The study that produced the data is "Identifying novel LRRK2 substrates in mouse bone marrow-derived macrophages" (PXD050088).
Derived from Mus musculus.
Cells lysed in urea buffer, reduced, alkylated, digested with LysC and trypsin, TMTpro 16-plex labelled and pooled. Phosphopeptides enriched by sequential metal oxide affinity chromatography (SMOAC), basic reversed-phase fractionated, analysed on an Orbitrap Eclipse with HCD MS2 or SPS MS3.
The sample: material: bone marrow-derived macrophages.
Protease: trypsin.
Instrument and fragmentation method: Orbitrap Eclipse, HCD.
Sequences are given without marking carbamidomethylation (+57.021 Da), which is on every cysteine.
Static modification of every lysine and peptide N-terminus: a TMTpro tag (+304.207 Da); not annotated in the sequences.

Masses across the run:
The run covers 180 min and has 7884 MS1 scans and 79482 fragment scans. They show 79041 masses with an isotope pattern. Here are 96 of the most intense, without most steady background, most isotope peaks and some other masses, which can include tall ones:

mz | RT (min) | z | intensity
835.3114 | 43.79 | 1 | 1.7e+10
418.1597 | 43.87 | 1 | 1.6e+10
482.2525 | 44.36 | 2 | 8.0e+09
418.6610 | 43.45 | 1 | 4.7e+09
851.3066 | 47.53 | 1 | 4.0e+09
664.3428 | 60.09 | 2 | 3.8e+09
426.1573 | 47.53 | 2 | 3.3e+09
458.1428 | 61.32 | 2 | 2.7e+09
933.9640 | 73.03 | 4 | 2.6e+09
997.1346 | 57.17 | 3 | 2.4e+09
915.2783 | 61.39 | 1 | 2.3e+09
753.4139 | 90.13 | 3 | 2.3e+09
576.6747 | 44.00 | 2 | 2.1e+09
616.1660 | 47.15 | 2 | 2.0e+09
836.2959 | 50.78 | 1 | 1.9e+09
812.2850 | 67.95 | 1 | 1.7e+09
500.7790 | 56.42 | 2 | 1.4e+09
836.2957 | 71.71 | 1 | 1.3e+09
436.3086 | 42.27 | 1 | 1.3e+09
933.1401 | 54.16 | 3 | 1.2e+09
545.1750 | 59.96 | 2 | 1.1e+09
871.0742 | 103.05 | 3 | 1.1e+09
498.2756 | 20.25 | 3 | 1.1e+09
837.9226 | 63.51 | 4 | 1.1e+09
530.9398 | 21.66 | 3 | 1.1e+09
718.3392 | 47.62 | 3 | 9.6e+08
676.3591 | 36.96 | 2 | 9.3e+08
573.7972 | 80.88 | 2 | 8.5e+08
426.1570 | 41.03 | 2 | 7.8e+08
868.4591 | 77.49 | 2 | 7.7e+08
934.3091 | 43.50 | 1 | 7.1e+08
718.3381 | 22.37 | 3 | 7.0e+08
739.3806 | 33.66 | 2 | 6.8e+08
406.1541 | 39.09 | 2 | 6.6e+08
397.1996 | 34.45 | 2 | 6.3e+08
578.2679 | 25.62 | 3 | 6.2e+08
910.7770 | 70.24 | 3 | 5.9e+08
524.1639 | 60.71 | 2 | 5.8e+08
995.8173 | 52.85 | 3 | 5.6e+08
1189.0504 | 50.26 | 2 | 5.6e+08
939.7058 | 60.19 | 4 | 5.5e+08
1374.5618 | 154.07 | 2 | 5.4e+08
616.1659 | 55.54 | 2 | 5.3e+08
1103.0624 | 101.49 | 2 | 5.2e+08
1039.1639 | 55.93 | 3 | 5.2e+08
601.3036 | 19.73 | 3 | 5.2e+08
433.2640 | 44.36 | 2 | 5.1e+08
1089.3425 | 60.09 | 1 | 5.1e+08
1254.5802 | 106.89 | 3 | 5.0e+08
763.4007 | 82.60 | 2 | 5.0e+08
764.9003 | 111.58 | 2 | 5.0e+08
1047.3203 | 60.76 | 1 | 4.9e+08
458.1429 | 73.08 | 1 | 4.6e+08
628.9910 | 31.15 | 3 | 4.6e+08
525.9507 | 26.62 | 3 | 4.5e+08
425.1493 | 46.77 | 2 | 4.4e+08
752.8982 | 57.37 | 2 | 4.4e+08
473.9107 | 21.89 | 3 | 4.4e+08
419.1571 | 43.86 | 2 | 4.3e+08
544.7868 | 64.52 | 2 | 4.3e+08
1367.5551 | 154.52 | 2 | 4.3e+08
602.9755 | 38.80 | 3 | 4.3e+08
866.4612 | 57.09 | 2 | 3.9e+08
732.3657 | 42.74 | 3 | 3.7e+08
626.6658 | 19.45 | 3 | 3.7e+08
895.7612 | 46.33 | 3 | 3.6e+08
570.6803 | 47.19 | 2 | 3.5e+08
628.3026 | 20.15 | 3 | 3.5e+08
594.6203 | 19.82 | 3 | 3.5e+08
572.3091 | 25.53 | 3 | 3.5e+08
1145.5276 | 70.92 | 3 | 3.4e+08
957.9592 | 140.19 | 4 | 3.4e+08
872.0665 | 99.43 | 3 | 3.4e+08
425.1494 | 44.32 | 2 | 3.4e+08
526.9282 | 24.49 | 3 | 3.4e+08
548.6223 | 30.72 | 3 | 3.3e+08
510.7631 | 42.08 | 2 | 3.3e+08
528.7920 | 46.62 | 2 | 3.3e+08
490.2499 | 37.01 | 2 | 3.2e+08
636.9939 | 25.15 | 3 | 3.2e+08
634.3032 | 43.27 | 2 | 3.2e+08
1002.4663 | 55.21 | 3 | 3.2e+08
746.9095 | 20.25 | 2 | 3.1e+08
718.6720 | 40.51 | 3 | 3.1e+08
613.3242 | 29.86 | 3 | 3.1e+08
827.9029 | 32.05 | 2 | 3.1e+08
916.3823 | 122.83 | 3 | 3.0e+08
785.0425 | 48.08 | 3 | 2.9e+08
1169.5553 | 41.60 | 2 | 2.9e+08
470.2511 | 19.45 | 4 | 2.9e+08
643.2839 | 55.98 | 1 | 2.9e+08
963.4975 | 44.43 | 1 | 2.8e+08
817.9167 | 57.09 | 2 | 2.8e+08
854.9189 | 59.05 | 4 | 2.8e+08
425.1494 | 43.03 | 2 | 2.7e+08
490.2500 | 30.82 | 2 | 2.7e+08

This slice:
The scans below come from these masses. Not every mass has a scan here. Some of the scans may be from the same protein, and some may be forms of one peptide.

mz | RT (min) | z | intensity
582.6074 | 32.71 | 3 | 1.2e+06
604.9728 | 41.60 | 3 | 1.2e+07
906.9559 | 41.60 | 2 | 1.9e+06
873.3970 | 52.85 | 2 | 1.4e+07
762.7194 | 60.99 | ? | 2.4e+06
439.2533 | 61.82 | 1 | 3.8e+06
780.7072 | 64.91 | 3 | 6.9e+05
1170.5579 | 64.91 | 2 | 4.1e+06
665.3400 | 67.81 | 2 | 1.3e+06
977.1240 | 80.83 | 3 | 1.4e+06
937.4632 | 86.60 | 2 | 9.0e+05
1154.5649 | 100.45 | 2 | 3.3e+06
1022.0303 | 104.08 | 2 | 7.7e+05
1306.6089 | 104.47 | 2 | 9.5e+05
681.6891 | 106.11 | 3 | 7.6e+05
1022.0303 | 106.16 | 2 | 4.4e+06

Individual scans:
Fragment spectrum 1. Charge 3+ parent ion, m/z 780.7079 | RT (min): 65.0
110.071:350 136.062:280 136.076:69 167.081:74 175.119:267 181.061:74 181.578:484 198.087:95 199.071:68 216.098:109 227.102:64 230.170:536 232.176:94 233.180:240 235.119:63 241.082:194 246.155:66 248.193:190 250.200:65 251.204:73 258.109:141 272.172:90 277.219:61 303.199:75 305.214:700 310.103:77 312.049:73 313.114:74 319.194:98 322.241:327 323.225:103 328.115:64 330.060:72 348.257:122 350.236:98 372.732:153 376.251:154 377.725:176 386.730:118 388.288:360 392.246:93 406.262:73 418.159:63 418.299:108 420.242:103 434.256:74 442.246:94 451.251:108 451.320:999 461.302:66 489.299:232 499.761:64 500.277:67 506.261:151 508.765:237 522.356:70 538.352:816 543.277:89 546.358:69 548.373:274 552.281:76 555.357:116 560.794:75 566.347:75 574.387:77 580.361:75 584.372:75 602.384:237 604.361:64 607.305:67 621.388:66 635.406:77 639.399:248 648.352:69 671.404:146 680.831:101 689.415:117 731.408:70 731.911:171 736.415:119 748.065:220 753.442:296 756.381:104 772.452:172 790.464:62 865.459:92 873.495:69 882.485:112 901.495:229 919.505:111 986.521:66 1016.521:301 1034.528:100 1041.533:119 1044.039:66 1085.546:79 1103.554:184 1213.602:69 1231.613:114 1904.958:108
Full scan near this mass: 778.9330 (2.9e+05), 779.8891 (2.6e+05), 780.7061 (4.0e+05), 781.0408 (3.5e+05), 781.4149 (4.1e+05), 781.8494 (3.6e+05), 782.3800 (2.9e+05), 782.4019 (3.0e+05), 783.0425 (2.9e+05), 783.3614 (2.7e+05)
Explained peaks: 305.214 intact tag; 451.320 y1; 461.302 a2; 489.299 b2; 538.352 y2; 574.387 a3; 584.372 b3-H2O; 602.384 b3; 621.388 y3-H2O; 639.399 y3; 671.404 b4-H2O; 689.415 b4; 736.415 y4-NH3; 753.442 y4; 772.452 b5-H3PO4; 865.459 y5-NH3; 882.485 y5; 901.495 b6-H3PO4; 1016.521 b7-H3PO4; 1103.554 b8-H3PO4; 1231.613 b9-H3PO4
Sequence: PSLST(ph)EDSQEENTSK - fair, 70%; alternatively PSLS(ph)TEDSQEENTSK - speculative, 15%; alternatively PSLSTEDS(ph)QEENTSK - speculative, 10%
From: FYN-binding protein 1 (Fyb1, O35601)

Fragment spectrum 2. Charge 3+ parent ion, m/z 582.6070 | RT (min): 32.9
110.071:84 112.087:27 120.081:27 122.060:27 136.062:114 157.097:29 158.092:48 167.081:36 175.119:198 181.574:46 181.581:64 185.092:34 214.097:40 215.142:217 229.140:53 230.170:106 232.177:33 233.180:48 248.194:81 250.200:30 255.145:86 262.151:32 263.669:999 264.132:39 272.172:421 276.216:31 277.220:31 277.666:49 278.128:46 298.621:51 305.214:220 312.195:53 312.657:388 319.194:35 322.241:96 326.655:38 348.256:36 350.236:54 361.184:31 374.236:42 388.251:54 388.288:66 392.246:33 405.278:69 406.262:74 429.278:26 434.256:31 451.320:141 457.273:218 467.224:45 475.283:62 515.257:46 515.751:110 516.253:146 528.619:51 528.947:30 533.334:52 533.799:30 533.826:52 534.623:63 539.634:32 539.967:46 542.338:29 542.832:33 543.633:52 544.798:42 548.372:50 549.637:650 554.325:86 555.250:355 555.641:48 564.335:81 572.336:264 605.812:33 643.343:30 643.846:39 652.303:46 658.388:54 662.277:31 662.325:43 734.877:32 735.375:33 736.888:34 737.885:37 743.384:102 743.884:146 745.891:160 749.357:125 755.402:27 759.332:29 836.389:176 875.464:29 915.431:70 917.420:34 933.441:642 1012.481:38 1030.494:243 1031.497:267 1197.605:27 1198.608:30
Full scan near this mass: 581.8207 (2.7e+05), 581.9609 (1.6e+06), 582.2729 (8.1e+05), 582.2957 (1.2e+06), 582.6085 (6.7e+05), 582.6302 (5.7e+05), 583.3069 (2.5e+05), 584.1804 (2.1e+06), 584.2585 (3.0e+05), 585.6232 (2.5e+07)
Explained peaks: 112.087 immonium R-NH3; 120.081 immonium F; 158.092 y1-NH3; 175.119 y1; 255.145 y2-NH3; 272.172 y2; 305.214 intact tag; 467.224 y8^2; 515.257 y4; 515.751 y9^2; 555.250 b2-CH4SO; 652.303 b3-CH4SO; 662.277 int. PSSFNE; 662.325 y5; 749.357 y6; 836.389 y7; 915.431 y8-H2O; 933.441 y8; 1012.481 y9-H2O; 1030.494 y9; 1031.497 y9 13C
Sequence: M(ox)S(ph)PPPSSFNEPR - good, 90%
From: Ribonucleoprotein PTB-binding 1 (Raver1, Q9CW46)

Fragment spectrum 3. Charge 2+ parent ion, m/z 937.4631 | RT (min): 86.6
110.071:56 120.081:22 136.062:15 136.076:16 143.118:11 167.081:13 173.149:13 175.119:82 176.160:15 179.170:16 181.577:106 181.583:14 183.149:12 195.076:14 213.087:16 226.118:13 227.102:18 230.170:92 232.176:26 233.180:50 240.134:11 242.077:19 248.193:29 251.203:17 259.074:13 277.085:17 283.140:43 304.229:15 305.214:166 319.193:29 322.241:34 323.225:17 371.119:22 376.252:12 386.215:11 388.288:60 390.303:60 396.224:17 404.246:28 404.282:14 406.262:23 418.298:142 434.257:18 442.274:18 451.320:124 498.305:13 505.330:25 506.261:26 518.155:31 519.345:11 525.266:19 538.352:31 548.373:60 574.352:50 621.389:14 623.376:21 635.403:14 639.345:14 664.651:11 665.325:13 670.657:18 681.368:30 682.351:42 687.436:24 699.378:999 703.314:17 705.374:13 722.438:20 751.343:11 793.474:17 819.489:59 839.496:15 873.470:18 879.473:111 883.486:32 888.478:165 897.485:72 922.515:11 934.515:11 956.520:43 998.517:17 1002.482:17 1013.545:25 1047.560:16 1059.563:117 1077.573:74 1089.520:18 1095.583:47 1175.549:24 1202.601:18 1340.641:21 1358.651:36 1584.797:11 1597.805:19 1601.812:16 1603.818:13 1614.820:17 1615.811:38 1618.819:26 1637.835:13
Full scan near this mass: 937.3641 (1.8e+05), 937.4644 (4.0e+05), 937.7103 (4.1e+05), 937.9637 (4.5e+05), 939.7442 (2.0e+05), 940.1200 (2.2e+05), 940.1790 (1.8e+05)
Explained peaks: 175.119 y1; 213.087 int. DP; 283.140 int. PGQ; 305.214 intact tag; 390.303 a1; 396.224 int. PGQL; 418.298 b1; 505.330 b2; 525.266 int. PGQLE; 574.352 b3-H3PO4; 681.368 y6-H2O; 682.351 y6-NH3; 687.436 b4-H3PO4; 699.378 y6; 888.478 parent-H3PO4^2; 1002.482 y9; 1077.573 b8-H3PO4; 1089.520 y10; 1175.549 b8; 1202.601 y11; 1358.651 y13-H3PO4
Sequence: ISS(ph)ISSTDPGQLER - firm, 98%
From: RIKEN cDNA A930007A09 gene (A930007A09Rik, A0A668KM50)

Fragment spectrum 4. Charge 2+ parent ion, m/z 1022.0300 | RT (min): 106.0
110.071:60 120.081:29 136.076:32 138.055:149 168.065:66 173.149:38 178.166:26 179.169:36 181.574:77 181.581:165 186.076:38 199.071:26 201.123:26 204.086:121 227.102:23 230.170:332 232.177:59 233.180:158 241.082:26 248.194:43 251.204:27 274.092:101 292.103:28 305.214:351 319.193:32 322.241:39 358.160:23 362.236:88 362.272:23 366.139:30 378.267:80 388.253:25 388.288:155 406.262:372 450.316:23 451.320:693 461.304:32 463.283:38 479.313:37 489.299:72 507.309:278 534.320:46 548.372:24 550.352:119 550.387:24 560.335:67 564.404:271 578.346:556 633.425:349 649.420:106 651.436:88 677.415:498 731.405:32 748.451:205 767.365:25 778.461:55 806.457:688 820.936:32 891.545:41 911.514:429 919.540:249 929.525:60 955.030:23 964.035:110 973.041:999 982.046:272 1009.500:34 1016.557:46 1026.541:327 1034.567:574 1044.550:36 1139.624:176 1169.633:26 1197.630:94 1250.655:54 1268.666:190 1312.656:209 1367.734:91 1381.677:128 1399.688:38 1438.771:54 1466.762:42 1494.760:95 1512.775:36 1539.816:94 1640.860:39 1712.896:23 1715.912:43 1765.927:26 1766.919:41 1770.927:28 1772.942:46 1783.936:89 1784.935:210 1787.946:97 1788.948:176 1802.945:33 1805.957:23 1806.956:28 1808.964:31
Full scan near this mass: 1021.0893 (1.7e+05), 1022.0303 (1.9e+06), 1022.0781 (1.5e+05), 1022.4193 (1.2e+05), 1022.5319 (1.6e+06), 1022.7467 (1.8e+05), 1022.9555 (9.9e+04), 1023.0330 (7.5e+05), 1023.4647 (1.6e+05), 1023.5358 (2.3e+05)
Explained peaks: 136.076 immonium Y; 305.214 intact tag; 358.160 int. EID; 378.267 a1; 406.262 b1; 451.320 y1; 479.313 a2; 489.299 b2-H2O; 507.309 b2; 550.352 a3; 560.335 b3-H2O; 564.404 y2; 578.346 b3; 633.425 y3-H3PO4; 649.420 a4; 677.415 b4; 731.405 y3; 748.451 y4-H3PO4; 778.461 a5; 806.457 b5; 891.545 a6; 911.514 y5-H3PO4; 919.540 b6; 973.041 parent-H3PO4^2; 1009.500 y5; 1016.557 b7-H2O; 1026.541 y6-H3PO4; 1034.567 b7; 1139.624 y7-H3PO4; 1169.633 a8; 1197.630 b8; 1268.666 y8-H3PO4; 1312.656 b9; 1367.734 y9-H3PO4; 1381.677 b10-H3PO4; 1438.771 y10-H3PO4; 1494.760 b11-H3PO4; 1539.816 y11-H3PO4
Sequence: TTAVEIDYDS(ph)LK - firm, 99%
From: FYN-binding protein 1 (Fyb1, O35601)

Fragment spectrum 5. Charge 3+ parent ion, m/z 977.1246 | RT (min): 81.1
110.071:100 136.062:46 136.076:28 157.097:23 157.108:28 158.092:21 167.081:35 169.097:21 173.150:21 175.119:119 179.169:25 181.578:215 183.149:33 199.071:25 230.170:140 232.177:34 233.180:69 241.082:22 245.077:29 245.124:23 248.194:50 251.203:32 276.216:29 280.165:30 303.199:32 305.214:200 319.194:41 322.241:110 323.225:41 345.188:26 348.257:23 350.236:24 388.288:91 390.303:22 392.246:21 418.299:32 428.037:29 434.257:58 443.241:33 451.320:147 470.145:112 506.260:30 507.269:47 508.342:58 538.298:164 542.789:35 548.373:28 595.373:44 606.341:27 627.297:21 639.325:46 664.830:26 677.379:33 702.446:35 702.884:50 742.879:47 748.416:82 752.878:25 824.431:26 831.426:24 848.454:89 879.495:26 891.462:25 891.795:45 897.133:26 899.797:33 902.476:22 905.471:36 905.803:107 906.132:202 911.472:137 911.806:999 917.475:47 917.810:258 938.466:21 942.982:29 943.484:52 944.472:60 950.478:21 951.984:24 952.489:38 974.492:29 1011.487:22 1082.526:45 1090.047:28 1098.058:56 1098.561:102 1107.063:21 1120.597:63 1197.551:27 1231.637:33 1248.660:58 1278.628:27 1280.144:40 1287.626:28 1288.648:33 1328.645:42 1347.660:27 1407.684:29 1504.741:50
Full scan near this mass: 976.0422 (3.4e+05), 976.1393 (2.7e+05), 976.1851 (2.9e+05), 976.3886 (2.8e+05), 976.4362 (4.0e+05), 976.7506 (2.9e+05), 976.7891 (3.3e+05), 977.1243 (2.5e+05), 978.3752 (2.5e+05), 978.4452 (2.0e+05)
Explained peaks: 110.071 immonium H; 136.076 immonium Y; 157.108 y1-H2O; 158.092 y1-NH3; 175.119 y1; 305.214 intact tag; 434.257 b1; 443.241 b6^2; 507.269 b7^2; 542.789 b8^2; 606.341 b3; 639.325 y5; 677.379 b4; 748.416 b5; 752.878 y14^2; 944.472 parent-H3PO4^3; 1011.487 y9; 1082.526 y10; 1197.551 y11; 1407.684 y13; 1504.741 y14
Sequence: ETAAAHQASSS(ph)PPIDAATAEPYGFR - fair, 65%; alternatively ETAAAHQASS(ph)SPPIDAATAEPYGFR - speculative, 15%; alternatively ETAAAHQAS(ph)SSPPIDAATAEPYGFR - speculative, 10%
From: Microtubule-associated protein 1B (Map1b, P14873)

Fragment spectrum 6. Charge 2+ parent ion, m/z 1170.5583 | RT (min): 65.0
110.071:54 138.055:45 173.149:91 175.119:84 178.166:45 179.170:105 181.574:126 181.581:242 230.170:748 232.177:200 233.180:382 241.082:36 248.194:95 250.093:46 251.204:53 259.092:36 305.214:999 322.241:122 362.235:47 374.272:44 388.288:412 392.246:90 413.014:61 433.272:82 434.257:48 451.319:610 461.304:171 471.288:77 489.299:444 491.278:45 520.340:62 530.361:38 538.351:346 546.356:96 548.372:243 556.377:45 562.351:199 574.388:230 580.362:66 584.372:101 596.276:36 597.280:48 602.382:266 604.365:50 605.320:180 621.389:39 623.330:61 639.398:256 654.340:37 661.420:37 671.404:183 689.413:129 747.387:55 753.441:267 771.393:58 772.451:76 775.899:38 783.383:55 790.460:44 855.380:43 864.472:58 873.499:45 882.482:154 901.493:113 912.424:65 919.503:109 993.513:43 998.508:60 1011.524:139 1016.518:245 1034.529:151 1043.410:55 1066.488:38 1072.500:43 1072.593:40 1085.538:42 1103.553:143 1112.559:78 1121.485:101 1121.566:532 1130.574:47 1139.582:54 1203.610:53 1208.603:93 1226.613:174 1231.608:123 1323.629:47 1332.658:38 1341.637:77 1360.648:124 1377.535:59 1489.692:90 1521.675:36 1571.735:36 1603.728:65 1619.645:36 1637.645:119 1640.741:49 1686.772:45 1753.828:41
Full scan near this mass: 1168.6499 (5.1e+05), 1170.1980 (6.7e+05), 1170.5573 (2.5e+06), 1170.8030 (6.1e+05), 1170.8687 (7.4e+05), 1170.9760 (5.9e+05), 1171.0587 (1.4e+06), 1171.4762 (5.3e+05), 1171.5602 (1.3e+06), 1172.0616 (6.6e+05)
Explained peaks: 241.082 int. EE-H2O; 259.092 int. EE; 305.214 intact tag; 374.272 a1; 451.319 y1; 461.304 a2; 471.288 b2-H2O; 489.299 b2; 520.340 y2-H2O; 538.351 y2; 574.388 a3; 584.372 b3-H2O; 602.382 b3; 621.389 y3-H2O; 639.398 y3; 661.420 a4; 671.404 b4-H2O; 689.413 b4; 753.441 y4; 772.451 b5-H2O; 790.460 b5; 864.472 y5-H2O; 882.482 y5; 901.493 b6-H2O; 919.503 b6; 993.513 y6-H2O; 1011.524 y6; 1016.518 b7-H2O; 1034.529 b7; 1103.553 b8-H3PO4; 1121.566 parent-H3PO4^2; 1139.582 y7; 1208.603 y8-H3PO4; 1231.608 b9-H3PO4; 1323.629 y9-H3PO4; 1360.648 b10-H3PO4; 1489.692 b11-H3PO4; 1603.728 b12-H3PO4; 1640.741 y12-H3PO4; 1753.828 y13-H3PO4
Sequence: PSLSTEDS(ph)QEENTSK - firm, 98%
From: FYN-binding protein 1 (Fyb1, O35601)

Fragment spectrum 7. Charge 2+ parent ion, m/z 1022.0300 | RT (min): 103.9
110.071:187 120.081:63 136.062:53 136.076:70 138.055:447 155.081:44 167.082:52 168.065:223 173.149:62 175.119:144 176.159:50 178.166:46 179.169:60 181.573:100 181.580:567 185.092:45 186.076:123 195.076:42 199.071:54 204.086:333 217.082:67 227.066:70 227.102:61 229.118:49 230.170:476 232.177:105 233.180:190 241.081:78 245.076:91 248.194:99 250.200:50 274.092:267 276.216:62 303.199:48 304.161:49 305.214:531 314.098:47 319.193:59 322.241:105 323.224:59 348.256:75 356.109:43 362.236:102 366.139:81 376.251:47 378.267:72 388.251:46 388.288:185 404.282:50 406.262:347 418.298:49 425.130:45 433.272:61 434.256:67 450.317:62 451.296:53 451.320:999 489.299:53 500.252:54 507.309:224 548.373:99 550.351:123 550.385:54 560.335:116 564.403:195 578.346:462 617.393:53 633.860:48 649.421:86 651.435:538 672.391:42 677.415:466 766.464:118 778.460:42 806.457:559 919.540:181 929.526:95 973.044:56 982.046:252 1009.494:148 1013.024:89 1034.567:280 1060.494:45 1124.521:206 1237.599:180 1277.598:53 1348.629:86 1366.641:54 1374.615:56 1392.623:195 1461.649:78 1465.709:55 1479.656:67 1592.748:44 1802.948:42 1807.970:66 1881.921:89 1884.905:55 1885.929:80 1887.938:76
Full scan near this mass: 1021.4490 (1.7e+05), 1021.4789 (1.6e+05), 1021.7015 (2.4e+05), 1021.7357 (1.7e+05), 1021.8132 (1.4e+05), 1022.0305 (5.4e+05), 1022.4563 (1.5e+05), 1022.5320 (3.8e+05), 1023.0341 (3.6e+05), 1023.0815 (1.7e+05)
The same precursor as scan 4, but 2 min earlier. A modification may sit on another residue here, which would move the fragments between the two sites. Recurring here: scan 4's b3, b4, b5, b6, b7, y1, y2 and y5.
Explained peaks: 136.076 immonium Y; 229.118 int. VE; 305.214 intact tag; 378.267 a1; 406.262 b1; 451.320 y1; 489.299 b2-H2O; 507.309 b2; 550.351 a3; 560.335 b3-H2O; 564.403 y2; 578.346 b3; 649.421 a4; 651.435 y3; 677.415 b4; 766.464 y4; 778.460 a5; 806.457 b5; 919.540 b6; 973.044 parent-H3PO4^2; 1009.494 y5; 1013.024 parent-H2O^2; 1034.567 b7; 1124.521 y6; 1237.599 y7; 1277.598 b8; 1348.629 y8-H2O; 1366.641 y8; 1374.615 b9-H2O; 1392.623 b9; 1461.649 b10-H2O; 1465.709 y9; 1479.656 b10; 1592.748 b11
Sequence: TTAVEIDY(ph)DSLK - firm, 99%
From: FYN-binding protein 1 (Fyb1, O35601)

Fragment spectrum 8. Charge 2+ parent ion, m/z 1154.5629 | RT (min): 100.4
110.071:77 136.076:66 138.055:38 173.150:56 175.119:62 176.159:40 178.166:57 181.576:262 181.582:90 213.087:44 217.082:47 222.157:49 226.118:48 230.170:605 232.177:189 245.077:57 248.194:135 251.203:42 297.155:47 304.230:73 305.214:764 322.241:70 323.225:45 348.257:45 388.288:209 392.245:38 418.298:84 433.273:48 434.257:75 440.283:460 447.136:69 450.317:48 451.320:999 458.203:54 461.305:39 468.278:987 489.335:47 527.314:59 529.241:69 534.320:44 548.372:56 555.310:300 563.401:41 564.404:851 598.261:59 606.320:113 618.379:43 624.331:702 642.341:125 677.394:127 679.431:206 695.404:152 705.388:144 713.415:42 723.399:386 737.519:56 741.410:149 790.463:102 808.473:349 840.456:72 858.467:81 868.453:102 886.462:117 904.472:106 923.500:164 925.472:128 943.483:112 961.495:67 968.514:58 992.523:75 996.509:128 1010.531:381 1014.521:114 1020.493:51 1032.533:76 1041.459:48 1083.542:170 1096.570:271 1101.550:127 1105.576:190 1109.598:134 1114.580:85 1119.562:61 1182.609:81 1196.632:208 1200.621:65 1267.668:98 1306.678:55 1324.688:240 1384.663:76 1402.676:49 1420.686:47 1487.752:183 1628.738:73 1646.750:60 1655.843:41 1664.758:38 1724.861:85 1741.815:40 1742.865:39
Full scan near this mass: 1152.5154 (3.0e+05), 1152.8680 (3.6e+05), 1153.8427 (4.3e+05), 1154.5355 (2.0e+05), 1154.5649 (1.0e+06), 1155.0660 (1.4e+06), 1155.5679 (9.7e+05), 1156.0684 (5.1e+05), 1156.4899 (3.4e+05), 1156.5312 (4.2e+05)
Explained peaks: 136.076 immonium Y; 217.082 int. DE-CO; 245.077 int. DE; 305.214 intact tag; 440.283 a1; 447.136 int. SDED; 451.320 y1; 468.278 b1; 527.314 a2; 555.310 b2; 564.404 y2; 624.331 b3-H3PO4; 679.431 y3; 723.399 b4-H3PO4; 790.463 y4-H2O; 808.473 y4; 886.462 b5-H3PO4; 923.500 y5; 943.483 b6-H3PO4; 992.523 y6-H2O; 1010.531 y6; 1014.521 b7-H3PO4; 1041.459 b6; 1101.550 b8-H3PO4; 1105.576 parent-H3PO4^2; 1109.598 y7; 1196.632 y8; 1200.621 b9-H3PO4; 1267.668 y9; 1306.678 y10-H2O; 1324.688 y10; 1402.676 b11-H3PO4; 1487.752 y11; 1646.750 b13-H3PO4; 1655.843 y13-H3PO4; 1742.865 y14-H3PO4
Sequence: YSS(ph)VYGASVSDEDLK - firm, 98%
From: MICOS complex subunit Mic19 (Chchd3, Q9CRB9)

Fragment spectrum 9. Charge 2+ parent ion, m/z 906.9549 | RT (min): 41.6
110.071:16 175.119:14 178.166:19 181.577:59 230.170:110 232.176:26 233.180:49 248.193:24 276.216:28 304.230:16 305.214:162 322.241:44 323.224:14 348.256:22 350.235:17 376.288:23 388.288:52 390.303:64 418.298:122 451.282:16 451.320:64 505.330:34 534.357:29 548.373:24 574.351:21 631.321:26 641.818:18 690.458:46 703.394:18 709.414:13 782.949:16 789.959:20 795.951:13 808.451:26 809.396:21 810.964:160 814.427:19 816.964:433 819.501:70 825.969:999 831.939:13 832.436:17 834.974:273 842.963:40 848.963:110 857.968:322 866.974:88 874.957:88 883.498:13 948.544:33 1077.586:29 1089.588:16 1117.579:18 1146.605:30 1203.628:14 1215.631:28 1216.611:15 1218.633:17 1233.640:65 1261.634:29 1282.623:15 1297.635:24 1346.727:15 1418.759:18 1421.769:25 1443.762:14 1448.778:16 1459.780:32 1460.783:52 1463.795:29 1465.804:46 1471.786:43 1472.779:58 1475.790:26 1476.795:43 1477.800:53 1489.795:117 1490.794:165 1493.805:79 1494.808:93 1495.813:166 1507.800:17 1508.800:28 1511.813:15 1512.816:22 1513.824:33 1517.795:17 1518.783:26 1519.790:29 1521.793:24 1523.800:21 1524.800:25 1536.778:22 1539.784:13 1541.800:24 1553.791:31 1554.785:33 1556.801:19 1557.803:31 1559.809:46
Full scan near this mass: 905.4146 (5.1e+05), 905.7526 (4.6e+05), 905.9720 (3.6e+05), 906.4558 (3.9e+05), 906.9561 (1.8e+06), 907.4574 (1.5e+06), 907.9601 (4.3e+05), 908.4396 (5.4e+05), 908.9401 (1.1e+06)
Explained peaks: 305.214 intact tag; 390.303 a1; 418.298 b1; 451.320 y1; 505.330 b2; 534.357 y2-CH4SO; 574.351 b3-H3PO4; 690.458 y3-CH4SO; 703.394 b4-H3PO4; 819.501 y4-CH4SO; 832.436 b5-H3PO4; 857.968 parent-H3PO4^2; 874.957 parent-CH4SO^2; 883.498 y4; 948.544 y5-CH4SO; 1077.586 y6-CH4SO; 1117.579 b7-H3PO4; 1297.635 y8-H3PO4
Sequence: ISS(ph)EEERM(ox)K - good, 90%
From: MICOS complex subunit Mic19 (Chchd3, Q9CRB9)

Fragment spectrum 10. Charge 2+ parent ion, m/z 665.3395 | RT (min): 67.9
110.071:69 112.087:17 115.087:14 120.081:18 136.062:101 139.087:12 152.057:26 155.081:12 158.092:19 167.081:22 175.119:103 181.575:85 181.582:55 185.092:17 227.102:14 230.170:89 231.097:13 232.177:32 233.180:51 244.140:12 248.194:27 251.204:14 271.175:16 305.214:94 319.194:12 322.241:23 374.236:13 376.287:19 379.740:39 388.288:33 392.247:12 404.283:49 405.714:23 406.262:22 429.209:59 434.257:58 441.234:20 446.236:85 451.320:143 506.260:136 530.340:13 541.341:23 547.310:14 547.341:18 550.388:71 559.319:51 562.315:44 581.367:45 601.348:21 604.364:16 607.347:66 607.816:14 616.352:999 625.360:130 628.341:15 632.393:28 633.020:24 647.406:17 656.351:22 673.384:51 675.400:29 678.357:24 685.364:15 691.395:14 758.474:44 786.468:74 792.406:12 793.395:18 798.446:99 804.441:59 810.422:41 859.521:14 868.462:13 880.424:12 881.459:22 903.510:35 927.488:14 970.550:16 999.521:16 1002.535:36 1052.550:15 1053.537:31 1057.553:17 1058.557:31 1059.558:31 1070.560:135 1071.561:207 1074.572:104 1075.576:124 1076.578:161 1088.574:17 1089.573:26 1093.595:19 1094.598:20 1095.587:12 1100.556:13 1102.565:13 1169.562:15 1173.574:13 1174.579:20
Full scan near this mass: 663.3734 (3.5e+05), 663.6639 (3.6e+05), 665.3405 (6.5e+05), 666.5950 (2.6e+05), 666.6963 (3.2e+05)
Explained peaks: 112.087 immonium R-NH3; 158.092 y1-NH3; 175.119 y1; 244.140 y2-H2O; 305.214 intact tag; 406.262 a1; 429.209 y4-NH3; 434.257 b1; 446.236 y4; 547.341 b2; 559.319 y5; 604.364 b3; 616.352 parent-H3PO4^2; 628.341 y6-H3PO4; 673.384 b4-H3PO4; 685.364 y7-H3PO4; 786.468 b5-H3PO4; 798.446 y8-H3PO4; 970.550 b7-H3PO4
Sequence: ELGS(ph)LPSSR - firm, 99%
From: Cullin-9 (Cul9, Q80TT8)

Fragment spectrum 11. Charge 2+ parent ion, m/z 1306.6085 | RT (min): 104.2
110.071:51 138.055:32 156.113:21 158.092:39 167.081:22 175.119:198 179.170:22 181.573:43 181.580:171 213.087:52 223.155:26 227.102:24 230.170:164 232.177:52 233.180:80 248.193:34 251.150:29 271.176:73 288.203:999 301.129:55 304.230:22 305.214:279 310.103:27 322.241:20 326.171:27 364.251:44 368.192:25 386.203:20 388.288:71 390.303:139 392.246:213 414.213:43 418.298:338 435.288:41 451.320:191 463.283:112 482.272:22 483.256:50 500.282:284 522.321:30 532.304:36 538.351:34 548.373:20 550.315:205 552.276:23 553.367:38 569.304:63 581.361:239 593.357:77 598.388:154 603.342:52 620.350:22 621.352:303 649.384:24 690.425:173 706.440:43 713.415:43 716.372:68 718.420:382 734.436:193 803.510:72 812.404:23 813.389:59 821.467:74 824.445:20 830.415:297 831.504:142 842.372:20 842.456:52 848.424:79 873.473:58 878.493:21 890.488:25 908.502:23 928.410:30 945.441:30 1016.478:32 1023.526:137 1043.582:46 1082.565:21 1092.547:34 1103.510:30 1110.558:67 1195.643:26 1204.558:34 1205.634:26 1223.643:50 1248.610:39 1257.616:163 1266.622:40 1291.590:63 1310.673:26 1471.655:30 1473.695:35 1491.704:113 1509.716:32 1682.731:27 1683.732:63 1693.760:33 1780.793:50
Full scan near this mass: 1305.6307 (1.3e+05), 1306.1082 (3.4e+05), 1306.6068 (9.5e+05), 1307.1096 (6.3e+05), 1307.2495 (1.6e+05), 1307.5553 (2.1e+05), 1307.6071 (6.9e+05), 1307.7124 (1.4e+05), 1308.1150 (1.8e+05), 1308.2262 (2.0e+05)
Explained peaks: 158.092 y1-NH3; 175.119 y1; 213.087 int. PD; 271.176 y2-NH3; 288.203 y2; 305.214 intact tag; 326.171 int. PDL; 364.251 a1; 386.203 y3-NH3; 392.246 b1; 435.288 a2; 463.283 b2; 482.272 y4-H2O; 483.256 y4-NH3; 500.282 y4; 522.321 a3; 532.304 b3-H2O; 550.315 b3; 569.304 y5-H3PO4; 593.357 a4; 603.342 b4-H2O; 621.352 b4; 706.440 a5; 716.372 y6-H3PO4; 734.436 b5; 821.467 b6; 830.415 y7-H3PO4; 890.488 b7-H2O; 908.502 b7; 945.441 y8-H3PO4; 1016.478 y9-H3PO4; 1023.526 b8; 1082.565 a9; 1092.547 b9-H2O; 1103.510 y10-H3PO4; 1110.558 b9; 1195.643 a10; 1204.558 y11-H3PO4; 1205.634 b10-H2O; 1223.643 b10; 1257.616 parent-H3PO4^2; 1291.590 y12-H3PO4; 1310.673 b11; 1491.704 y14-H3PO4; 1693.760 y16-H3PO4; 1780.793 y17-H3PO4
Sequence: SASAISSDSISTSADNFS(ph)PDLR - firm, 99%
From: Phosphatidylinositol-3,5-bisphosphate 3-phosphatase MTMR2 (Mtmr2, Q9Z2D1)

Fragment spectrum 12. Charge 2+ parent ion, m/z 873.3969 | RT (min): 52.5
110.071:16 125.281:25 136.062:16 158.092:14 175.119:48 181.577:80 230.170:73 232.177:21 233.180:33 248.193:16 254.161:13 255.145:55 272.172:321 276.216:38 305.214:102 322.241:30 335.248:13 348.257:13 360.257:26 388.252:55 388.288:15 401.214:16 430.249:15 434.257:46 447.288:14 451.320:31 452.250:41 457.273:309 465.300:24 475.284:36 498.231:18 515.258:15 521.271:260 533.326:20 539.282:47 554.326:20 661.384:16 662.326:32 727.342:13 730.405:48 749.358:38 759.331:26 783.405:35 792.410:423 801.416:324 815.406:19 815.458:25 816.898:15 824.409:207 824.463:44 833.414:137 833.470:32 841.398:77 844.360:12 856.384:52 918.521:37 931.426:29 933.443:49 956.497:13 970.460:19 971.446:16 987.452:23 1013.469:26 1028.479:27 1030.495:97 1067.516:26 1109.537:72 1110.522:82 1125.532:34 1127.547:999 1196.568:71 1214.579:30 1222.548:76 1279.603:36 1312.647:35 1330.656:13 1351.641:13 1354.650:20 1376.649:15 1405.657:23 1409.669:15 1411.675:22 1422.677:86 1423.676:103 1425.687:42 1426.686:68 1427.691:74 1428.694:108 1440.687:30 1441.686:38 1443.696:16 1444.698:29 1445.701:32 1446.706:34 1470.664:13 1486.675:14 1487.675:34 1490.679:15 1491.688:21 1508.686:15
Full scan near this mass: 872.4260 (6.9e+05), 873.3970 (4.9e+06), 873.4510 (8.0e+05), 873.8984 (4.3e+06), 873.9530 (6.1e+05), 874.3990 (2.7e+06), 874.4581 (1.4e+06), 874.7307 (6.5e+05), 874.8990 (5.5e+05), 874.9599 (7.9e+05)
The same neutral mass as scan 2, at another charge, but 20 min later. Shared peaks include that scan's y1, y2, y4, y5, y6, y8 and y9.
Explained peaks: 158.092 y1-NH3; 175.119 y1; 254.161 y2-H2O; 255.145 y2-NH3; 272.172 y2; 305.214 intact tag; 401.214 y3; 452.250 b1; 498.231 y4-NH3; 515.258 y4; 521.271 b2-H3PO4; 662.326 y5; 749.358 y6; 824.409 parent-H3PO4^2; 841.398 parent-CH4SO^2; 933.443 y8; 1013.469 y9-NH3; 1030.495 y9; 1109.537 y10-H2O; 1110.522 y10-NH3; 1127.547 y10; 1196.568 y11-H3PO4; 1376.649 b10-H3PO4
Sequence: M(ox)S(ph)PPPSSFNEPR - firm, 99%
From: Ribonucleoprotein PTB-binding 1 (Raver1, Q9CW46)

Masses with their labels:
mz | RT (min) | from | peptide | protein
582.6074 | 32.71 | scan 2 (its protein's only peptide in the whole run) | M(ox)S(ph)PPPSSFNEPR | Raver1 (rests on one peptide)
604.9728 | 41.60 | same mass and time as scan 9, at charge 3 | ISS(ph)EEERM(ox)K | Chchd3
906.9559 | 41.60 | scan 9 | ISS(ph)EEERM(ox)K | Chchd3
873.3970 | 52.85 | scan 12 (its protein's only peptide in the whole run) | M(ox)S(ph)PPPSSFNEPR | Raver1 (rests on one peptide)
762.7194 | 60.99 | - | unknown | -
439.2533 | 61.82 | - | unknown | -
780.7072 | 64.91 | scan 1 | PSLST(ph)EDSQEENTSK (site uncertain) | Fyb1
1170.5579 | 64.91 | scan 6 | PSLSTEDS(ph)QEENTSK | Fyb1
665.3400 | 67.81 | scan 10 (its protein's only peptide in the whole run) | ELGS(ph)LPSSR | Cul9 (rests on one peptide)
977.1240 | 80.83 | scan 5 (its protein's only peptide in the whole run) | ETAAAHQASSS(ph)PPIDAATAEPYGFR (site uncertain) | Map1b (rests on one peptide)
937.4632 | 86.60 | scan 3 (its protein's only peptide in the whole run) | ISS(ph)ISSTDPGQLER | RIKEN cDNA A930007A09 gene (A0A668KM50) (rests on one peptide)
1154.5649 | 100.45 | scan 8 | YSS(ph)VYGASVSDEDLK | Chchd3
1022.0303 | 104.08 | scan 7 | TTAVEIDY(ph)DSLK | Fyb1
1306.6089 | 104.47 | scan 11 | SASAISSDSISTSADNFS(ph)PDLR | Mtmr2
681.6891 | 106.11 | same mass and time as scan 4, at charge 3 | TTAVEIDYDS(ph)LK | Fyb1
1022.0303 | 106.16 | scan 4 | TTAVEIDYDS(ph)LK | Fyb1

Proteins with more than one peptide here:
- Scans 1, 4, 6 and 7: 2 peptides of FYN-binding protein 1 (Fyb1, O35601). These scans cover residues 200-214 and 552-563 of its 819 residues.
- Scans 8 and 9: 2 peptides of MICOS complex subunit Mic19 (Chchd3, Q9CRB9). These scans cover residues 49-63 and 111-119 of its 227 residues.